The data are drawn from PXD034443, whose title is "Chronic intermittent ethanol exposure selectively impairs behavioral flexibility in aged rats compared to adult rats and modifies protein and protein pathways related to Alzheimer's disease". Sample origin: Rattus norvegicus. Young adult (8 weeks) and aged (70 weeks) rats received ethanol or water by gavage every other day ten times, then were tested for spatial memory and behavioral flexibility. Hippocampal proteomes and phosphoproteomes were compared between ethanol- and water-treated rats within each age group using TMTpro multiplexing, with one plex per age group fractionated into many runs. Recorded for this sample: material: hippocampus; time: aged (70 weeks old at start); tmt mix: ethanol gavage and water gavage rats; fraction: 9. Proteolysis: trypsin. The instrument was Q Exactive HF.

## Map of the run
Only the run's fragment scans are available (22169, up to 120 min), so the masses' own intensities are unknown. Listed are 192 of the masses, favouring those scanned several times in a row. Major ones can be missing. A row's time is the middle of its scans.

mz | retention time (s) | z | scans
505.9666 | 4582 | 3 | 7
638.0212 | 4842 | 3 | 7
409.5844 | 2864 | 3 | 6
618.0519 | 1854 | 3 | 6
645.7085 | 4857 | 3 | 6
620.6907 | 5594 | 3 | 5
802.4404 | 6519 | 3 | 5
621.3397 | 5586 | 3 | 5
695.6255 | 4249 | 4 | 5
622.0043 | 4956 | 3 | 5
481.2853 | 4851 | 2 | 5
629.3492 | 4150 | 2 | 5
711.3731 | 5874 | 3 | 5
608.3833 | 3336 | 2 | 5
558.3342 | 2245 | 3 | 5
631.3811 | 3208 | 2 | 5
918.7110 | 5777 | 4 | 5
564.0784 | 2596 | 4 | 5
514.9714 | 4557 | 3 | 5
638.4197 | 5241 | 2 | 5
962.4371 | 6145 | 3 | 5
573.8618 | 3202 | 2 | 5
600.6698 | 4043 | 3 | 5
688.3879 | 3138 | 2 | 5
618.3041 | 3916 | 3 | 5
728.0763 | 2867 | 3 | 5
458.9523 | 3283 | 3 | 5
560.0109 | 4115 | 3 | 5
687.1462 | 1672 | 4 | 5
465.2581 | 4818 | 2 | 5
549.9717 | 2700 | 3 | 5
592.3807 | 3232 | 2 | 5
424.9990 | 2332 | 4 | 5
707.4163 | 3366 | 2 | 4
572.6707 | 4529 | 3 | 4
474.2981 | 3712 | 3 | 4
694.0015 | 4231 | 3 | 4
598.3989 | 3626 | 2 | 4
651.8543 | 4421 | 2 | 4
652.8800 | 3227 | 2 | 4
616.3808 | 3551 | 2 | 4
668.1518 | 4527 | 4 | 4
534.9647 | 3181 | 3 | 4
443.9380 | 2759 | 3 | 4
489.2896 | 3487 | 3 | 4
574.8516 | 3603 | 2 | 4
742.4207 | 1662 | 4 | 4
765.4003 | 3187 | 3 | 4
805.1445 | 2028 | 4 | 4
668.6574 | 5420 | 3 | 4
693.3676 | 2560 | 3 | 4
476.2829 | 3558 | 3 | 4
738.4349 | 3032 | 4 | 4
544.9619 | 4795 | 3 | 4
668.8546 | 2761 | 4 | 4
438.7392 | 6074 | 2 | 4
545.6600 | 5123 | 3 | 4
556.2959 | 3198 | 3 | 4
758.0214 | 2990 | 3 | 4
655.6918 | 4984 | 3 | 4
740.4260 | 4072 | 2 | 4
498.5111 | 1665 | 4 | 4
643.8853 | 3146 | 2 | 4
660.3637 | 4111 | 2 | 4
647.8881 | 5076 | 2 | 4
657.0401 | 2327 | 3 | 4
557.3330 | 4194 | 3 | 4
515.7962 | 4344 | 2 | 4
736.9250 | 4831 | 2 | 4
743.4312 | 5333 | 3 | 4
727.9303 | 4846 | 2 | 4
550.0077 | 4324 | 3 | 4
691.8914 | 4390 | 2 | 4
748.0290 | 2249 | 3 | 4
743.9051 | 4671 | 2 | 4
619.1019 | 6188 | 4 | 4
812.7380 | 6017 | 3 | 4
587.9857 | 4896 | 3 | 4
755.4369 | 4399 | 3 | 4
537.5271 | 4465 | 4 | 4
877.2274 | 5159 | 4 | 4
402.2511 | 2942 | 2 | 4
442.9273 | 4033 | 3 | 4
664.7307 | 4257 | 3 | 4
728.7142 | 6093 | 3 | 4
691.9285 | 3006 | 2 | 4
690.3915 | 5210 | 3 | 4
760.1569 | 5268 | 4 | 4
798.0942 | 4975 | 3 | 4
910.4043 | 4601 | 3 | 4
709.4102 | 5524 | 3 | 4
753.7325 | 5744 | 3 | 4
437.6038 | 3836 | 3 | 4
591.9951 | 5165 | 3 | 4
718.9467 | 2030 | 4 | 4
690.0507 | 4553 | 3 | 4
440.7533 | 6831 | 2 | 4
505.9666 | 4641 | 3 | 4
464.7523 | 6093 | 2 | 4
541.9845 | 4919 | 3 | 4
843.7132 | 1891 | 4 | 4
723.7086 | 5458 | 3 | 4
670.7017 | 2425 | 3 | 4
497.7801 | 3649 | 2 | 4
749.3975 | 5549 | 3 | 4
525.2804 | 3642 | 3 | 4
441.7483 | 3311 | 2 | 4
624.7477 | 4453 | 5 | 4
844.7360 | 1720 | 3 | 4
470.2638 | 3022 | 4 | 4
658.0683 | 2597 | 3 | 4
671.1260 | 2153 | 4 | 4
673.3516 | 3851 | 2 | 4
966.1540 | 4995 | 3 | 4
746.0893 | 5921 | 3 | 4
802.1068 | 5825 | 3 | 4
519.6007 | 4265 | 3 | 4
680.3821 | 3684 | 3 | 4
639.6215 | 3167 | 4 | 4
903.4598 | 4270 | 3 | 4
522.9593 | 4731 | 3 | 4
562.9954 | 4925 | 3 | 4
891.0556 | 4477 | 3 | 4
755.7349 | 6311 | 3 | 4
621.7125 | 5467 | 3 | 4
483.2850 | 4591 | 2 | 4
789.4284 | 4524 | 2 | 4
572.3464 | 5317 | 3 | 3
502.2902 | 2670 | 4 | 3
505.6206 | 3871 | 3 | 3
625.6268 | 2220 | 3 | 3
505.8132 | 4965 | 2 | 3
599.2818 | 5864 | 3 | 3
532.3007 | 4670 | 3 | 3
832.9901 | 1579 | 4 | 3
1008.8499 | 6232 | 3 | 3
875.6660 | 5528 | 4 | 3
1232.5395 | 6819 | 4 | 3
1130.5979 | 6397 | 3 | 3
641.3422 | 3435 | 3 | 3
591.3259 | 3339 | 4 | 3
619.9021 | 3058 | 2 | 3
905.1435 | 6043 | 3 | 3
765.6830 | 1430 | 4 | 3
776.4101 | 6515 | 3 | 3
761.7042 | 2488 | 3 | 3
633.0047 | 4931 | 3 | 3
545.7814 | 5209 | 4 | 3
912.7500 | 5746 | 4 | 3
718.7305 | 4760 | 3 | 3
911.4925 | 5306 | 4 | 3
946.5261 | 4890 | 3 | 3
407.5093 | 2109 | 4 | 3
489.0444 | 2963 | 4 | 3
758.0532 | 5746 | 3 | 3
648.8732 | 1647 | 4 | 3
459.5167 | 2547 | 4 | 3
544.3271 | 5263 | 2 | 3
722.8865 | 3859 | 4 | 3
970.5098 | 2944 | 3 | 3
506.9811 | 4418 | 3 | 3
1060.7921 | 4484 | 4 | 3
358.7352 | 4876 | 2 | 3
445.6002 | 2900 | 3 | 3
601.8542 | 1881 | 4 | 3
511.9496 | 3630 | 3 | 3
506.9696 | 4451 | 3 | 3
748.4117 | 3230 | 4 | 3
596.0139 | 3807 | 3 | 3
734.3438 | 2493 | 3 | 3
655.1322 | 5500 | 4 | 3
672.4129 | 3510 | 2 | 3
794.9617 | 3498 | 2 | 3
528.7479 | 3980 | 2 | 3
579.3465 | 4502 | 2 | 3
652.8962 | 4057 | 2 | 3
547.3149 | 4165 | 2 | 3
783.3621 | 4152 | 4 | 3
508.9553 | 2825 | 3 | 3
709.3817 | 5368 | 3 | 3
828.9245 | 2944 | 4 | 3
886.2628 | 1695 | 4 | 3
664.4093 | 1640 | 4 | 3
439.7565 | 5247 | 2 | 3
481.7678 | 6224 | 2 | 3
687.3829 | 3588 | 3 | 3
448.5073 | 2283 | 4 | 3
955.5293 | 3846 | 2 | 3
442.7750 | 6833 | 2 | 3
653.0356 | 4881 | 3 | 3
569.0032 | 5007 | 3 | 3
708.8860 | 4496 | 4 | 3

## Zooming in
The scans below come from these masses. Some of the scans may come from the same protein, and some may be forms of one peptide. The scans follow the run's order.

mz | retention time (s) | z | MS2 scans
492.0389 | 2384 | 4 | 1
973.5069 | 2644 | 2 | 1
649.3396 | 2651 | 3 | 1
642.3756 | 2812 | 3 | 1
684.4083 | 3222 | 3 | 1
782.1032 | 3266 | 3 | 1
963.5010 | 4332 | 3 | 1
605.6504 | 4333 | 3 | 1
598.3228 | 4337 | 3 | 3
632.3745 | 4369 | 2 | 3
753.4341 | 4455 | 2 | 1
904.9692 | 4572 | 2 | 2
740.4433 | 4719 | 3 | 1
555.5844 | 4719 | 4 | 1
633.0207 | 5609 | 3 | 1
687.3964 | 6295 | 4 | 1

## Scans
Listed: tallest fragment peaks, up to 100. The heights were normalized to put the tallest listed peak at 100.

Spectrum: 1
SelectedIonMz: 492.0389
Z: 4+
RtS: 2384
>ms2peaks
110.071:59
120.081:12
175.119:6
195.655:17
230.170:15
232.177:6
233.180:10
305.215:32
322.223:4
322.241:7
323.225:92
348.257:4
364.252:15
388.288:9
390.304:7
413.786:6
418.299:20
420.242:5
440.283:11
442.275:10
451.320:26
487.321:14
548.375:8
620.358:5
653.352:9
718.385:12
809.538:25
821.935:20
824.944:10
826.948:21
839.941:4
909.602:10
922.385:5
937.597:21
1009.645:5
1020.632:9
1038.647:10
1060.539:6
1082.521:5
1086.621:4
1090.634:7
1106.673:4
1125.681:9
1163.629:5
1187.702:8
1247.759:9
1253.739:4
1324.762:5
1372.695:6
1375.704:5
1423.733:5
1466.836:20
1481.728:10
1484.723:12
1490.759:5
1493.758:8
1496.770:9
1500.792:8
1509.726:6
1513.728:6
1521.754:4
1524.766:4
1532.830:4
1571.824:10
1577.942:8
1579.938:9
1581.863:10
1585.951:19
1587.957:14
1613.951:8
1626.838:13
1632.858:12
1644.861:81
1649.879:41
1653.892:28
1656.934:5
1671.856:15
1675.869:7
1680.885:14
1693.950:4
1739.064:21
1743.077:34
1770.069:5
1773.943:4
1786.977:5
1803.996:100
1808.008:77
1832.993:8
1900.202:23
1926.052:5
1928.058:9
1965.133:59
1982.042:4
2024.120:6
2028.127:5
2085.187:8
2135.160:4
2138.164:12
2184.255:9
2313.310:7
Best match: (+304.21)-HFELGGDK(+304.21)K(+304.21), carrying a sodium ion in place of a proton (+21.982 Da) at an undetermined site (prob. 30%)
What each peak is: 110.071 [H immonium] | 120.081 [F immonium] | 305.215 [cleaved tag] | 442.275 [b1] | 451.320 [y1] | 718.385 [b3] | 1020.632 [y3] | 1082.521 [b7] | 1247.759 [y6] | 1965.133 [precursor]

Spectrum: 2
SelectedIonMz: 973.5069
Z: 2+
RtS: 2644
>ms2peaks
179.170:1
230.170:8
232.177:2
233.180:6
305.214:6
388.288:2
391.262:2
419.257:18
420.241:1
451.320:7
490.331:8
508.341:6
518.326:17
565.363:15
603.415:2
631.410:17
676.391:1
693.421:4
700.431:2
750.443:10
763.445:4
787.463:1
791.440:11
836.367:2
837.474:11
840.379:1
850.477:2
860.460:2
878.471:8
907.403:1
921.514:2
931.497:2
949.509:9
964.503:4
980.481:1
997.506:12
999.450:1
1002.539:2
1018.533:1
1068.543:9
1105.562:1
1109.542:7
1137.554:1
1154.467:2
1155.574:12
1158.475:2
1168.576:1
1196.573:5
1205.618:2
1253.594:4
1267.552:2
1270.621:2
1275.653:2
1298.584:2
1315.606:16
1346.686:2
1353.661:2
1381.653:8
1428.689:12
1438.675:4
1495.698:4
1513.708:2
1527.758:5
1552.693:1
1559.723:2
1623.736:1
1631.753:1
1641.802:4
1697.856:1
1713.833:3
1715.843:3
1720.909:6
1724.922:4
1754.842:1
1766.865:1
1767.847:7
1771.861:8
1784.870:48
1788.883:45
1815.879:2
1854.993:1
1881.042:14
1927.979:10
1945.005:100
Best match: (+304.21)-NVLC(+57.02)SAC(+57.02)SGQGGK(+304.21) (prob. 99%)
What each peak is: 305.214 [cleaved tag] | 391.262 [a1] | 419.257 [b1] | 451.320 [y1] | 490.331 [a2] | 508.341 [y2] | 518.326 [b2] | 565.363 [y3] | 603.415 [a3] | 631.410 [b3] | 676.391 [y4-NH3] | 693.421 [y4] | 750.443 [y5] | 763.445 [a4] | 791.440 [b4] | 837.474 [y6] | 850.477 [a5] | 860.460 [b5-H2O] | 878.471 [b5] | 921.514 [a6] | 931.497 [b6-H2O] | 949.509 [b6] | 964.503 [precursor-H2O++] | 980.481 [y7-NH3] | 997.506 [y7] | 1068.543 [y8] | 1109.542 [b7] | 1137.554 [y9-H2O] | 1155.574 [y9] | 1168.576 [a8] | 1196.573 [b8] | 1253.594 [b9] | 1298.584 [y10-NH3] | 1315.606 [y10] | 1353.661 [a10] | 1381.653 [b10] | 1428.689 [y11] | 1438.675 [b11] | 1495.698 [b12] | 1527.758 [y12]

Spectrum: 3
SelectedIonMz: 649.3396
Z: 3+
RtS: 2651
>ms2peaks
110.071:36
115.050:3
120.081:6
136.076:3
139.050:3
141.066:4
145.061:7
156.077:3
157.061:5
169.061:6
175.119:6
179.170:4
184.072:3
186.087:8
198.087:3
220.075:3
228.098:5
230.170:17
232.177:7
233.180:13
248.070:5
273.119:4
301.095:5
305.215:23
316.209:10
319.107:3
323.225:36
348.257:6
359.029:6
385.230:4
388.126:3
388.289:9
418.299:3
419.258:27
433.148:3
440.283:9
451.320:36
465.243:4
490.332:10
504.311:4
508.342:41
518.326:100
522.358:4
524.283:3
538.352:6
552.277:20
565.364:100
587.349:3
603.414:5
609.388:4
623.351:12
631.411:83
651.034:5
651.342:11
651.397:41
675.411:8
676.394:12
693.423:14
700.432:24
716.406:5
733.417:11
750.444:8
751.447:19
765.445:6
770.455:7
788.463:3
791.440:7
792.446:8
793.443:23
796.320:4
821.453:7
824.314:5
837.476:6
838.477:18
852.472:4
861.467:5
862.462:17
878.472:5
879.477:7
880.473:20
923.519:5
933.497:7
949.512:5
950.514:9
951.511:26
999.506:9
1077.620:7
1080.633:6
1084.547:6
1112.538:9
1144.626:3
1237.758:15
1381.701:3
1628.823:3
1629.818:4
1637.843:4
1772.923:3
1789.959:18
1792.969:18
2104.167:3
The same neutral mass as scan 2, at another charge and at about the same time. Shared peaks include that scan's b5, b6, y1, y2, y3, y4, y5 and y6.
Best match: (+304.21)-NVLC(+57.02)SAC(+57.02)SGQGGK(+304.21) (prob. 99%)
What each peak is: 273.119 [internal SGQ] | 301.095 [internal C(+57.02)SA-H2O] | 305.215 [cleaved tag] | 319.107 [internal C(+57.02)SA] | 419.258 [b1] | 433.148 [internal C(+57.02)SGQ] | 451.320 [y1] | 490.332 [a2] | 508.342 [y2] | 518.326 [b2] | 565.364 [y3] | 603.414 [a3] | 631.411 [b3] | 675.411 [y4-H2O] | 676.394 [y4-NH3] | 693.423 [y4] | 733.417 [y5-NH3] | 750.444 [y5] | 791.440 [b4] | 837.476 [y6] | 878.472 [b5] | 949.512 [b6]

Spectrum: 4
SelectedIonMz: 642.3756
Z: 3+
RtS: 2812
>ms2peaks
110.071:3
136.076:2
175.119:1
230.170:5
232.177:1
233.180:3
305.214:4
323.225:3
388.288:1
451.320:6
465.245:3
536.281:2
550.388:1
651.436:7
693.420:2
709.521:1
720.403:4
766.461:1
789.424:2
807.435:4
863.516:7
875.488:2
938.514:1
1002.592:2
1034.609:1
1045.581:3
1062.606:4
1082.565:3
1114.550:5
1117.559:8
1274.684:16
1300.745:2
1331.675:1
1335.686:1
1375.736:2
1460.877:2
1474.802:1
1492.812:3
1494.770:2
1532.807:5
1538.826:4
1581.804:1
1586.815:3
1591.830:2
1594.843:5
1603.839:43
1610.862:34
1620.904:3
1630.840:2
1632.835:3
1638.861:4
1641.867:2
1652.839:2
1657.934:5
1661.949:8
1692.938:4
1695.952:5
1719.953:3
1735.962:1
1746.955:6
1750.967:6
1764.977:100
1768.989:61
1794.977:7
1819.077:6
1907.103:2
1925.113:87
Best match: (+304.21)-C(+57.02)AALSVRPDTVK(+304.21) (prob. 90%)
What each peak is: 305.214 [cleaved tag] | 451.320 [y1] | 465.245 [b1] | 536.281 [b2] | 550.388 [y2] | 651.436 [y3] | 720.403 [b4] | 766.461 [y4] | 789.424 [b5-H2O] | 807.435 [b5] | 863.516 [y5] | 1002.592 [y6-NH3] | 1034.609 [a7] | 1045.581 [b7-NH3] | 1062.606 [b7] | 1274.684 [b9] | 1375.736 [b10] | 1460.877 [y11] | 1474.802 [b11] | 1925.113 [precursor]

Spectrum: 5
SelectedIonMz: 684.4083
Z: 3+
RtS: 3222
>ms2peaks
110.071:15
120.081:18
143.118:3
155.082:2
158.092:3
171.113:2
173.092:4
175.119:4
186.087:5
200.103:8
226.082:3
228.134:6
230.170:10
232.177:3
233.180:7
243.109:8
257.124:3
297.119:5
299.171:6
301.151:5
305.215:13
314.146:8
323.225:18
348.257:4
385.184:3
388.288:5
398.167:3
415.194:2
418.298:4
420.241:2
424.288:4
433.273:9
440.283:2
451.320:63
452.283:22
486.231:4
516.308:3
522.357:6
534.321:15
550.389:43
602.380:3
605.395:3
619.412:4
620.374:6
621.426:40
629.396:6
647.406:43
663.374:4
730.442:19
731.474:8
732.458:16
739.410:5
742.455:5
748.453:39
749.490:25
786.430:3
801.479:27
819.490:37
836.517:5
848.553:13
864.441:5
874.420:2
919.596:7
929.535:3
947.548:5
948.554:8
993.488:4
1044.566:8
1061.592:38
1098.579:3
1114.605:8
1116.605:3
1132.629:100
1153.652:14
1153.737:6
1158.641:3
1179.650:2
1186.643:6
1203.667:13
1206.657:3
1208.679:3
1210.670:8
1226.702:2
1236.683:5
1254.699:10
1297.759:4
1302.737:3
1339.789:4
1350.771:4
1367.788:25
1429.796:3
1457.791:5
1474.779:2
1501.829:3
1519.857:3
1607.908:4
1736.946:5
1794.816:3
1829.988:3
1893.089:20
Best match: (+304.21)-QTITAQNAAVQAVK(+304.21) (prob. 99%)
What each peak is: 143.118 [internal AV-CO] | 155.082 [internal TA-H2O] | 158.092 [internal NA-CO] | 171.113 [internal AV] | 173.092 [internal TA] | 186.087 [internal NA] | 200.103 [internal AQ] | 228.134 [internal VQ] | 243.109 [internal QN] | 257.124 [internal NAA] | 299.171 [internal AVQ] | 301.151 [internal TAQ] | 305.215 [cleaved tag] | 314.146 [internal AQN] | 385.184 [internal AQNA] | 415.194 [internal TAQN] | 433.273 [b1] | 451.320 [y1] | 516.308 [b2-H2O] | 534.321 [b2] | 550.389 [y2] | 619.412 [a3] | 621.426 [y3] | 629.396 [b3-H2O] | 647.406 [b3] | 730.442 [b4-H2O] | 731.474 [y4-H2O] | 732.458 [y4-NH3] | 748.453 [b4] | 749.490 [y4] | 801.479 [b5-H2O] | 819.490 [b5] | 848.553 [y5] | 919.596 [y6] | 929.535 [b6-H2O] | 947.548 [b6] | 1044.566 [b7-NH3] | 1061.592 [b7] | 1132.629 [b8] | 1186.643 [b9-NH3] | 1203.667 [b9] | 1302.737 [b10] | 1501.829 [b12]

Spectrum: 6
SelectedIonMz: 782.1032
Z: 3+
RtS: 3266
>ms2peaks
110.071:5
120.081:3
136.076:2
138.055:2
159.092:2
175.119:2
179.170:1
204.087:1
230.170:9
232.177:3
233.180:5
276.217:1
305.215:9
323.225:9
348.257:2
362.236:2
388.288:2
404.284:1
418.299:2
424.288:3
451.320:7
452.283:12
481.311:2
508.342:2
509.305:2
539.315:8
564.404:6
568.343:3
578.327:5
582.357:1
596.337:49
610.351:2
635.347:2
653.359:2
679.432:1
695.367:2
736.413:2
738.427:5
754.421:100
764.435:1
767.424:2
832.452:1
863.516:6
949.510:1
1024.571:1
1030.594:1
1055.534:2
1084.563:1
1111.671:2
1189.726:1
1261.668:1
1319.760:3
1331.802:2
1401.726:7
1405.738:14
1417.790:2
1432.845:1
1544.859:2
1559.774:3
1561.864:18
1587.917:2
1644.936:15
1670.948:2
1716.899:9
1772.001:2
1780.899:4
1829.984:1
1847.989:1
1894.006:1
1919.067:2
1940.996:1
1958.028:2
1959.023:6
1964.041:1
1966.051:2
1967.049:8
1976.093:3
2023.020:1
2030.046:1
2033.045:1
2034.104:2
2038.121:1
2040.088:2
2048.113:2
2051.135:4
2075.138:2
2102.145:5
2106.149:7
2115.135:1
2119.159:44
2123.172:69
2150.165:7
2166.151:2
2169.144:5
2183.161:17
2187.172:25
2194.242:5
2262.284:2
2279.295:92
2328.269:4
Best match: (+304.21)-GFTM(+15.99)QQAAGLRPSDLK(+304.21) (prob. 90%)
What each peak is: 120.081 [F immonium] | 305.215 [cleaved tag] | 362.236 [b1] | 451.320 [y1] | 481.311 [a2] | 509.305 [b2] | 564.404 [y2] | 582.357 [a3] | 610.351 [b3] | 679.432 [y3] | 863.516 [y5] | 949.510 [b6-CH4SO] | 1189.726 [y8] | 1331.802 [y10] | 1417.790 [b11-CH4SO] | 1587.917 [y12] | 1670.948 [y13-CH4SO] | 1716.899 [b14-CH4SO] | 1772.001 [y14-CH4SO] | 1780.899 [b14] | 1829.984 [b15-CH4SO] | 1919.067 [y15-CH4SO] | 1966.051 [y15-NH3]

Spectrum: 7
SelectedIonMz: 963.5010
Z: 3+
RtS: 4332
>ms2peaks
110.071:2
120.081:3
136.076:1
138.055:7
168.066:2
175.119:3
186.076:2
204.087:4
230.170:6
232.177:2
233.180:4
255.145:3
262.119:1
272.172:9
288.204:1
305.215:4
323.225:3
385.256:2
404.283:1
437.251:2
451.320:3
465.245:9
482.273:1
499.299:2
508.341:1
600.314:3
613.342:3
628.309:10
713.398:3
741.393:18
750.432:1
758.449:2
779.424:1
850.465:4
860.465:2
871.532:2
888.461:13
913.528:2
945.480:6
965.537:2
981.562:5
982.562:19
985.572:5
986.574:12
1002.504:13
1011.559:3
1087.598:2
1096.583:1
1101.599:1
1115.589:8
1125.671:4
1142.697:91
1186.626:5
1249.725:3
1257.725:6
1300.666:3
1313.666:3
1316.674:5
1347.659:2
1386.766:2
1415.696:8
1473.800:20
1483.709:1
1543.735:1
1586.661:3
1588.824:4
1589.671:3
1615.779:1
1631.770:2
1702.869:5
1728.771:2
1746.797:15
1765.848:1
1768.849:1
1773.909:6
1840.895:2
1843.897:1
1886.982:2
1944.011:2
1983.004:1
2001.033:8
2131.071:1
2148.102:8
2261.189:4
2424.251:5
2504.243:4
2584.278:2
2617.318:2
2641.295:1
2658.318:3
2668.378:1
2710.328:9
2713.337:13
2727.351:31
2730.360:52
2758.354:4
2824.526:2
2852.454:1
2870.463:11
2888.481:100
Best match: (+304.21)-C(+57.02)YLFGGLANDSEDPK(+304.21)NNIPR (prob. 99%)
What each peak is: 120.081 [F immonium] | 136.076 [Y immonium] | 175.119 [y1] | 255.145 [y2-NH3] | 262.119 [internal FGG] | 272.172 [y2] | 305.215 [cleaved tag] | 385.256 [y3] | 437.251 [a1] | 465.245 [b1] | 482.273 [y4-NH3] | 499.299 [y4] | 600.314 [a2] | 613.342 [y5] | 628.309 [b2] | 713.398 [a3] | 741.393 [b3] | 758.449 [internal PK(+304.21)NN] | 860.465 [a4] | 871.532 [internal PK(+304.21)NNI] | 888.461 [b4] | 945.480 [b5] | 1002.504 [b6] | 1087.598 [a7] | 1115.589 [b7] | 1125.671 [y7-NH3] | 1142.697 [y7] | 1186.626 [b8] | 1257.725 [y8] | 1300.666 [b9] | 1386.766 [y9] | 1415.696 [b10] | 1473.800 [y10] | 1588.824 [y11] | 1631.770 [b12] | 1702.869 [y12] | 1746.797 [b13] | 1773.909 [y13] | 1886.982 [y14] | 1944.011 [y15] | 2001.033 [y16] | 2131.071 [y17-NH3] | 2148.102 [y17] | 2261.189 [y18] | 2424.251 [y19] | 2504.243 [b17] | 2617.318 [b18] | 2888.481 [precursor]

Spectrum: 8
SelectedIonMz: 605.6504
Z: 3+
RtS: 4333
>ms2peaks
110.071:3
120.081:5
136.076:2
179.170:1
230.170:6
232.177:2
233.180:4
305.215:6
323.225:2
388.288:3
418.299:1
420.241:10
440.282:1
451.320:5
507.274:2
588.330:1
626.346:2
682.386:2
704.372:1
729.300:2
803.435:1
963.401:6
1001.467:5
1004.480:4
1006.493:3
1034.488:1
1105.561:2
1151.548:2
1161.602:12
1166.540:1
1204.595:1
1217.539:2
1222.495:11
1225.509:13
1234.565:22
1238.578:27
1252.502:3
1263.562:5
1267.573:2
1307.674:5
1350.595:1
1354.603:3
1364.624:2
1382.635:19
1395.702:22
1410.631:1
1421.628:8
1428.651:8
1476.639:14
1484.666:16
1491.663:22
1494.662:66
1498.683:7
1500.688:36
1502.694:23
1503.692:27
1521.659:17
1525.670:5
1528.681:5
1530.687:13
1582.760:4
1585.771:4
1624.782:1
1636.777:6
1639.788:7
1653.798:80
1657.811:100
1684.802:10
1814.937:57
Best match: unidentified

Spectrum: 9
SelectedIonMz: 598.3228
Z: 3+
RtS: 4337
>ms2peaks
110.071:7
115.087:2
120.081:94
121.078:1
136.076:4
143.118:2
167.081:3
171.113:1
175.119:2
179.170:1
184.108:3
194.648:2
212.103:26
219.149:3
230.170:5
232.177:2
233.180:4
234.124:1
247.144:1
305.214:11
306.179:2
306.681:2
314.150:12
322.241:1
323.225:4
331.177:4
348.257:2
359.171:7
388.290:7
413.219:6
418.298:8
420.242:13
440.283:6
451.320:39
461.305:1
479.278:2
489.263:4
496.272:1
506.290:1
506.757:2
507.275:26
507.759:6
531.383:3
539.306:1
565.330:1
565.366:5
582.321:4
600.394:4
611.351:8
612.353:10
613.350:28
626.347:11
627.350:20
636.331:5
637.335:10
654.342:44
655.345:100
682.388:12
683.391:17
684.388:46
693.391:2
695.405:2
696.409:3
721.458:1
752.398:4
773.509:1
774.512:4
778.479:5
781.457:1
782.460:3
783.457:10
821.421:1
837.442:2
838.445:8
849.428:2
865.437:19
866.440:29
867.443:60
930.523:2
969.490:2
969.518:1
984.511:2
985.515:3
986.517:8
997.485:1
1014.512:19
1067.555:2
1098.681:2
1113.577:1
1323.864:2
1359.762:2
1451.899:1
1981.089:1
Best match: (+304.21)-DSFPNFVAC(+57.02)K(+304.21) (prob. 99%)
What each peak is: 120.081 [F immonium] | 305.214 [cleaved tag] | 306.179 [y2++] | 359.171 [internal FPN] | 420.242 [b1] | 451.320 [y1] | 479.278 [a2] | 489.263 [b2-H2O] | 507.275 [b2] | 611.351 [y2] | 626.347 [a3] | 636.331 [b3-H2O] | 654.342 [b3] | 682.388 [y3] | 781.457 [y4] | 837.442 [a5] | 865.437 [b5]

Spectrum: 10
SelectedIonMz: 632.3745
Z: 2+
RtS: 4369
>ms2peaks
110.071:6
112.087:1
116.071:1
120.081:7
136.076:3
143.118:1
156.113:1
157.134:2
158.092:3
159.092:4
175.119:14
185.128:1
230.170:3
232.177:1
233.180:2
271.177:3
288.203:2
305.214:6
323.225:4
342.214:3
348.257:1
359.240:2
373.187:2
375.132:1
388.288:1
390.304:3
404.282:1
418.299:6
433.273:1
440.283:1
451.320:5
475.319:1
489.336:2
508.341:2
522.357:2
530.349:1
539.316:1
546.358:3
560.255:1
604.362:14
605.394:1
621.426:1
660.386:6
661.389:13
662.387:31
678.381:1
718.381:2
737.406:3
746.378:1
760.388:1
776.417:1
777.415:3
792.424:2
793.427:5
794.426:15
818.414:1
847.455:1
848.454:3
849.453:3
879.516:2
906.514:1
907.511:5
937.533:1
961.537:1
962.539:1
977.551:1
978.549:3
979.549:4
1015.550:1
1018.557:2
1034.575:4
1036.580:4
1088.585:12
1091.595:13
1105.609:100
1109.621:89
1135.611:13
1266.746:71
Best match: (+304.21)-LADMGIAIR (prob. 90%)
What each peak is: 112.087 [R-NH3 immonium] | 158.092 [y1-NH3] | 175.119 [y1] | 271.177 [y2-NH3] | 288.203 [y2] | 305.214 [cleaved tag] | 342.214 [y3-NH3] | 359.240 [y3] | 390.304 [a1] | 418.299 [b1] | 489.336 [b2] | 604.362 [b3] | 660.386 [y6] | 792.424 [b5]

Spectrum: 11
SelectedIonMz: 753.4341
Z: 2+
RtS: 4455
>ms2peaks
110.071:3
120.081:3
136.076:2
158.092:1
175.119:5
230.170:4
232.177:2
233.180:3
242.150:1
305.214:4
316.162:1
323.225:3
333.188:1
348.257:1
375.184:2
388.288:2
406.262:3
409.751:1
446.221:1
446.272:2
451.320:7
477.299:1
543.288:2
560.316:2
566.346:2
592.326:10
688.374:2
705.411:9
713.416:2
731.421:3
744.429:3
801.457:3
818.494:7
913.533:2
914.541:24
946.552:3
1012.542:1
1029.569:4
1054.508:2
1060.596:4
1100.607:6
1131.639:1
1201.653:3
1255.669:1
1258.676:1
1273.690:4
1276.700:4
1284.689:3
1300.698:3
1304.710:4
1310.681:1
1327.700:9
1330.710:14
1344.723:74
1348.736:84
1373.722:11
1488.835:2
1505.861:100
Best match: (+304.21)-TADILQNLTGR (prob. 99%)
What each peak is: 158.092 [y1-NH3] | 175.119 [y1] | 305.214 [cleaved tag] | 316.162 [y3-NH3] | 333.188 [y3] | 406.262 [b1] | 446.272 [y4] | 477.299 [b2] | 543.288 [y5-NH3] | 560.316 [y5] | 592.326 [b3] | 688.374 [y6] | 705.411 [b4] | 744.429 [precursor-H2O++] | 801.457 [y7] | 818.494 [b5] | 914.541 [y8] | 946.552 [b6] | 1012.542 [y9-NH3] | 1029.569 [y9] | 1060.596 [b7] | 1100.607 [y10] | 1505.861 [precursor]

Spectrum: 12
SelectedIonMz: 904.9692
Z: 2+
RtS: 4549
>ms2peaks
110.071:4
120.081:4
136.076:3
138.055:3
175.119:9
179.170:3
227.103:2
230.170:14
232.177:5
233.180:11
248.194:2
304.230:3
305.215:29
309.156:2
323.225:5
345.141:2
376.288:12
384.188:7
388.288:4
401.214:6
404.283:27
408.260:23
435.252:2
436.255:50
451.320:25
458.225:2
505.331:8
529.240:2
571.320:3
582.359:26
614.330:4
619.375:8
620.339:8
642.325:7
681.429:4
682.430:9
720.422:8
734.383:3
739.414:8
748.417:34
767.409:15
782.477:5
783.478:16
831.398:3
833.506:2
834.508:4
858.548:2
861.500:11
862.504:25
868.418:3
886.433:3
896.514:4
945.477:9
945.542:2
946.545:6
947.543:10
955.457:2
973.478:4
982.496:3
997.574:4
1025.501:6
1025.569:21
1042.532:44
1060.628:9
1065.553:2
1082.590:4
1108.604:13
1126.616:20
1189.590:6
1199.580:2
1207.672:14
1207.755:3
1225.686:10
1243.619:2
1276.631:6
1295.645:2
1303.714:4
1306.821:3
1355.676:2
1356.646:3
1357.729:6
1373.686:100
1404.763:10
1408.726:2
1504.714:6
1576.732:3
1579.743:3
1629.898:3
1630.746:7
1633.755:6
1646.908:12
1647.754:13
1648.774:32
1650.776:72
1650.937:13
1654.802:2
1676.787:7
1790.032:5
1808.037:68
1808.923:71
Best match: (+304.21)-MPSFPPNYGLPER (prob. 99%)
What each peak is: 120.081 [F immonium] | 136.076 [Y immonium] | 175.119 [y1] | 305.215 [cleaved tag] | 309.156 [internal PPN] | 384.188 [y3-NH3] | 401.214 [y3] | 408.260 [a1] | 436.255 [b1] | 529.240 [internal PPNYG] | 571.320 [y5] | 620.339 [b3] | 642.325 [internal PPNYGL] | 734.383 [y6] | 739.414 [a4] | 767.409 [b4] | 831.398 [y7-NH3] | 945.477 [y8] | 1025.501 [y9-NH3] | 1042.532 [y9] | 1189.590 [y10] | 1276.631 [y11] | 1295.645 [b9] | 1355.676 [y12-H2O] | 1373.686 [y12] | 1408.726 [b10] | 1808.923 [precursor]

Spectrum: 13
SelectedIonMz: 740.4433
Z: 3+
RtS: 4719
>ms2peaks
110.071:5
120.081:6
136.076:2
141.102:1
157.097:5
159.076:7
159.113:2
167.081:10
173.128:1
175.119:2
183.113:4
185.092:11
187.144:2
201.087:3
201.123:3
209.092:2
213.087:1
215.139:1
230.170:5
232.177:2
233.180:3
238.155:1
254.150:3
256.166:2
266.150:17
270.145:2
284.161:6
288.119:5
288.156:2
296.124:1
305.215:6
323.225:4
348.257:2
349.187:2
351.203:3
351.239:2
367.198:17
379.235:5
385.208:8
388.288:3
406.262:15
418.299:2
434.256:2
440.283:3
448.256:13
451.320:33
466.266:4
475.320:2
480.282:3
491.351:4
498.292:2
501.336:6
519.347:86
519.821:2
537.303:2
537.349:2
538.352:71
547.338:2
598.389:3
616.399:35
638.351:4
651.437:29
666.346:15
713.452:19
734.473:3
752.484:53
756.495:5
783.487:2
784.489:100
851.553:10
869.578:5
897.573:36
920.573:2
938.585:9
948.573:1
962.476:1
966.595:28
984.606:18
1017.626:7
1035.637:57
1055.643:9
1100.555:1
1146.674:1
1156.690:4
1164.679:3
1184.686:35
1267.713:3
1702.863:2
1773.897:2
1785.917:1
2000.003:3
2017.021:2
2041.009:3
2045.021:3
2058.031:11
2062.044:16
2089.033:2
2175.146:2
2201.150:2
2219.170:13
Best match: (+304.21)-TLPPAISAEPSVTLSK(+304.21) (prob. 99%)
What each peak is: 157.097 [internal PS-CO] | 159.076 [internal SA] | 167.081 [internal PS-H2O] | 173.128 [internal IS-CO] | 183.113 [internal IS-H2O] | 185.092 [internal PS] | 187.144 [internal TL-CO] | 201.087 [internal AE] | 201.123 [internal IS] | 215.139 [internal TL] | 266.150 [internal PPA] | 270.145 [internal SVT-H2O] | 284.161 [internal PSV] | 288.119 [internal SAE] | 288.156 [internal SVT] | 305.215 [cleaved tag] | 379.235 [internal LPPA] | 385.208 [internal PSVT] | 406.262 [b1] | 451.320 [y1] | 466.266 [internal PPAIS] | 491.351 [a2] | 498.292 [internal PSVTL] | 501.336 [b2-H2O] | 519.347 [b2] | 537.303 [internal PPAISA] | 538.352 [y2] | 598.389 [b3-H2O] | 616.399 [b3] | 651.437 [y3] | 713.452 [b4] | 734.473 [y4-H2O] | 752.484 [y4] | 756.495 [a5] | 784.489 [b5] | 851.553 [y5] | 869.578 [a6] | 897.573 [b6] | 920.573 [y6-H2O] | 938.585 [y6] | 966.595 [b7-H2O] | 984.606 [b7] | 1017.626 [y7-H2O] | 1035.637 [y7] | 1055.643 [b8] | 1146.674 [y8-H2O] | 1156.690 [a9] | 1164.679 [y8] | 1184.686 [b9]

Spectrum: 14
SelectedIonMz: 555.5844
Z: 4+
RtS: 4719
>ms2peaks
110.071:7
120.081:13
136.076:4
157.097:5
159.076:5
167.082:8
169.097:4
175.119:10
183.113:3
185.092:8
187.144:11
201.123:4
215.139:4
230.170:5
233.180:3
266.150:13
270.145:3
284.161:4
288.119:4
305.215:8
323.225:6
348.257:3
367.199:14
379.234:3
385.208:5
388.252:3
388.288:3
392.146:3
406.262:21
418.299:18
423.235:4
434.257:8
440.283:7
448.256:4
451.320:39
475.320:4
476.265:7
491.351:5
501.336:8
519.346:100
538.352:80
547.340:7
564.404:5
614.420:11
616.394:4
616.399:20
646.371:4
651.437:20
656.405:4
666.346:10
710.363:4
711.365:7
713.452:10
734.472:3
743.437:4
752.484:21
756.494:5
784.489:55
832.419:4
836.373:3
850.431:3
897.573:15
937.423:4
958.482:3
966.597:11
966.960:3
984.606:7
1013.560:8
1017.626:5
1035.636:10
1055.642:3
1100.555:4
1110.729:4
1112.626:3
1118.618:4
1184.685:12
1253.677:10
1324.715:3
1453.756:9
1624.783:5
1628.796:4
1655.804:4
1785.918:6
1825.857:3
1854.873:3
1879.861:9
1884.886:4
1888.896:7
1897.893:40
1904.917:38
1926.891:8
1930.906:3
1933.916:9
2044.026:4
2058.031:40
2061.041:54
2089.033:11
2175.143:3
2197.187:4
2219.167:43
The same neutral mass as scan 13, in a different charge state and at about the same time. Recurring here: scan 13's b7, b8, b9, y1, y2, y3, y4 and y7.
Best match: (+304.21)-TLPPAISAEPSVTLSK(+304.21) (prob. 99%)
What each peak is: 157.097 [internal PS-CO] | 159.076 [internal SA] | 167.082 [internal PS-H2O] | 169.097 [internal PA] | 183.113 [internal IS-H2O] | 185.092 [internal PS] | 187.144 [internal TL-CO] | 201.123 [internal IS] | 215.139 [internal TL] | 266.150 [internal PPA] | 284.161 [internal PSV] | 288.119 [internal SAE] | 305.215 [cleaved tag] | 379.234 [internal LPPA] | 385.208 [internal PSVT] | 406.262 [b1] | 451.320 [y1] | 491.351 [a2] | 501.336 [b2-H2O] | 519.346 [b2] | 538.352 [y2] | 616.399 [b3] | 651.437 [y3] | 713.452 [b4] | 734.472 [y4-H2O] | 752.484 [y4] | 756.494 [a5] | 784.489 [b5] | 897.573 [b6] | 966.597 [b7-H2O] | 984.606 [b7] | 1017.626 [y7-H2O] | 1035.636 [y7] | 1055.642 [b8] | 1184.685 [b9]

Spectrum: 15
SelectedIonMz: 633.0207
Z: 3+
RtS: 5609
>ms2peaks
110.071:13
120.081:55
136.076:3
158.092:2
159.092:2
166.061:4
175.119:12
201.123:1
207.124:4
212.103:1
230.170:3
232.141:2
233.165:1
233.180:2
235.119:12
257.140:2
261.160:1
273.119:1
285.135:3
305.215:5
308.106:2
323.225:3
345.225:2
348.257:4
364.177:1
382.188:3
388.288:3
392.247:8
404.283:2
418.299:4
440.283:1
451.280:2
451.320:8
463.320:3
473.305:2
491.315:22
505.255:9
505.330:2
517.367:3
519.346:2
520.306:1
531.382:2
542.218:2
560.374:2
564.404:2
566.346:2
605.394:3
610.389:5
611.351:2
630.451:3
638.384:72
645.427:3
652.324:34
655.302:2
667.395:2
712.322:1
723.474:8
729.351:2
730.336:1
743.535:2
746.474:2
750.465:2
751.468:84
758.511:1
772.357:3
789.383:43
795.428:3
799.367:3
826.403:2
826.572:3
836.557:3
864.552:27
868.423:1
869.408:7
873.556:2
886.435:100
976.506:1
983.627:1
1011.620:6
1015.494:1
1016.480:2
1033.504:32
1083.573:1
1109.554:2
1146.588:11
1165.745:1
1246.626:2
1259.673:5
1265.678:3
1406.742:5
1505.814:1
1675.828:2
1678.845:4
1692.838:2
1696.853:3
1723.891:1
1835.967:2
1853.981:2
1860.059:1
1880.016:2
Best match: (+304.21)-SVFLIFPHFC(+57.02)LGR (prob. 99%)
What each peak is: 110.071 [H immonium] | 120.081 [F immonium] | 158.092 [y1-NH3] | 175.119 [y1] | 207.124 [internal PH-CO] | 232.141 [y2] | 233.165 [internal FL-CO] | 235.119 [internal PH] | 257.140 [internal HF-CO] | 261.160 [internal FL] | 285.135 [internal HF] | 305.215 [cleaved tag] | 308.106 [internal FC(+57.02)] | 345.225 [y3] | 382.188 [internal FPH] | 392.247 [b1] | 463.320 [a2] | 473.305 [b2-H2O] | 491.315 [b2] | 505.255 [y4] | 542.218 [internal PHFC(+57.02)] | 610.389 [a3] | 638.384 [b3] | 652.324 [y5] | 655.302 [internal PHFC(+57.02)L] | 712.322 [internal PHFC(+57.02)LG] | 723.474 [a4] | 751.468 [b4] | 772.357 [y6-NH3] | 789.383 [y6] | 836.557 [a5] | 864.552 [b5] | 869.408 [y7-NH3] | 886.435 [y7] | 983.627 [a6] | 1011.620 [b6] | 1016.480 [y8-NH3] | 1033.504 [y8] | 1146.588 [y9] | 1259.673 [y10] | 1406.742 [y11] | 1505.814 [y12]

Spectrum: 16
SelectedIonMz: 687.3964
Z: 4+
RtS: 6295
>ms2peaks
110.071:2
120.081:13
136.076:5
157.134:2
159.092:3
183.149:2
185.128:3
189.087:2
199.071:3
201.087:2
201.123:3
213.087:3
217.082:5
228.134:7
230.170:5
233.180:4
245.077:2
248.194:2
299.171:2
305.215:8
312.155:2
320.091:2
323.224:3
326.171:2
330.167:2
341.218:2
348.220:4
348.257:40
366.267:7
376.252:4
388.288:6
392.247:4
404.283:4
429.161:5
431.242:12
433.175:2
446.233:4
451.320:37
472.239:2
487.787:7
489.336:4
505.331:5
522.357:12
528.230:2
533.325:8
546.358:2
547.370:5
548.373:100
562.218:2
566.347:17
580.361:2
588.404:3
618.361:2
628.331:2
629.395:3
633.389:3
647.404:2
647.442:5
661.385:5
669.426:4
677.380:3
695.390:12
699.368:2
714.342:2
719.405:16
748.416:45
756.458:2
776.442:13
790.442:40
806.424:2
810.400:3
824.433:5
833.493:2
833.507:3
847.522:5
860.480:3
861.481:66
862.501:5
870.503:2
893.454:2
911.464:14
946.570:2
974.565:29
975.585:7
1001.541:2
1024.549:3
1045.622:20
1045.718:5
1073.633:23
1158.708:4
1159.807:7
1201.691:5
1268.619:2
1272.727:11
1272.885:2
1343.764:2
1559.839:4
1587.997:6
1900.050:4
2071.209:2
Best match: (+304.21)-VEWAALVQAADTLNLAEVPK(+304.21) (prob. 99%)
What each peak is: 157.134 [internal AL-CO] | 159.092 [W immonium] | 185.128 [internal AL] | 189.087 [internal DT-CO] | 199.071 [internal DT-H2O] | 201.087 [internal AE] | 217.082 [internal DT] | 228.134 [internal VQ] | 299.171 [internal VQA] | 305.215 [cleaved tag] | 312.155 [internal DTL-H2O] | 326.171 [internal EVP] | 330.167 [internal DTL] | 341.218 [internal LVQ] | 404.283 [b1] | 451.320 [y1] | 505.331 [a2] | 533.325 [b2] | 548.373 [y2] | 647.442 [y3] | 719.405 [b3] | 790.442 [b4] | 847.522 [y5] | 861.481 [b5] | 946.570 [a6] | 974.565 [b6] | 1073.633 [b7] | 1201.691 [b8] | 1272.727 [b9] | 1343.764 [b10] | 1559.839 [b12] | 1900.050 [b15]

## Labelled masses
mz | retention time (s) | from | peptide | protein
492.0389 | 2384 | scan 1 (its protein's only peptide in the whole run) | (+304.21)-HFELGGDK(+304.21)K(+304.21) with a sodium ion in place of a proton (+21.982 Da); the site is not settled (only a guess) | Rpl36a, if the peptide is right (rests on one peptide)
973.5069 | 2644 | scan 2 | (+304.21)-NVLC(+57.02)SAC(+57.02)SGQGGK(+304.21) | Dnaja2
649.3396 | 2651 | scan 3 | (+304.21)-NVLC(+57.02)SAC(+57.02)SGQGGK(+304.21) | Dnaja2
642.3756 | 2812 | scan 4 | (+304.21)-C(+57.02)AALSVRPDTVK(+304.21) | Ptpn23
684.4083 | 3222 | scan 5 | (+304.21)-QTITAQNAAVQAVK(+304.21) | Immt
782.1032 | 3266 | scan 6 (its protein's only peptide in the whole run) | (+304.21)-GFTM(+15.99)QQAAGLRPSDLK(+304.21) | Rlbp1 (rests on one peptide)
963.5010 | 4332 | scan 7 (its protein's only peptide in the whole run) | (+304.21)-C(+57.02)YLFGGLANDSEDPK(+304.21)NNIPR | Hcfc1 (rests on one peptide)
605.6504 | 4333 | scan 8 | not assigned | -
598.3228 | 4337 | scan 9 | (+304.21)-DSFPNFVAC(+57.02)K(+304.21) | Ndufb7
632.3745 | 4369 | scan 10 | (+304.21)-LADMGIAIR | Rtcb
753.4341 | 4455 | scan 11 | (+304.21)-TADILQNLTGR | Abca1
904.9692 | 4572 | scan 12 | (+304.21)-MPSFPPNYGLPER | Ndufb7
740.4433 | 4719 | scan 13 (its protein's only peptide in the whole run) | (+304.21)-TLPPAISAEPSVTLSK(+304.21) | Mtdh (rests on one peptide)
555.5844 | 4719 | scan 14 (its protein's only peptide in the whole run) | (+304.21)-TLPPAISAEPSVTLSK(+304.21) | Mtdh (rests on one peptide)
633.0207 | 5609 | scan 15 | (+304.21)-SVFLIFPHFC(+57.02)LGR | Abca1
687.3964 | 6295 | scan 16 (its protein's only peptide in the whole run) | (+304.21)-VEWAALVQAADTLNLAEVPK(+304.21) | Trmt112 (rests on one peptide)

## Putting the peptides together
- Scans 9 and 12: 2 peptides of NADH dehydrogenase [ubiquinone] 1 beta subcomplex subunit 7 (Ndufb7, D3ZLT1). These scans cover residues 22-34 and 72-81 of its 137 residues.
- Scans 11 and 15: 2 peptides of P-type phospholipid transporter (Abca1, A0A8I5ZLK5). These scans cover residues 1495-1505 and 1807-1819 of its 2263 residues.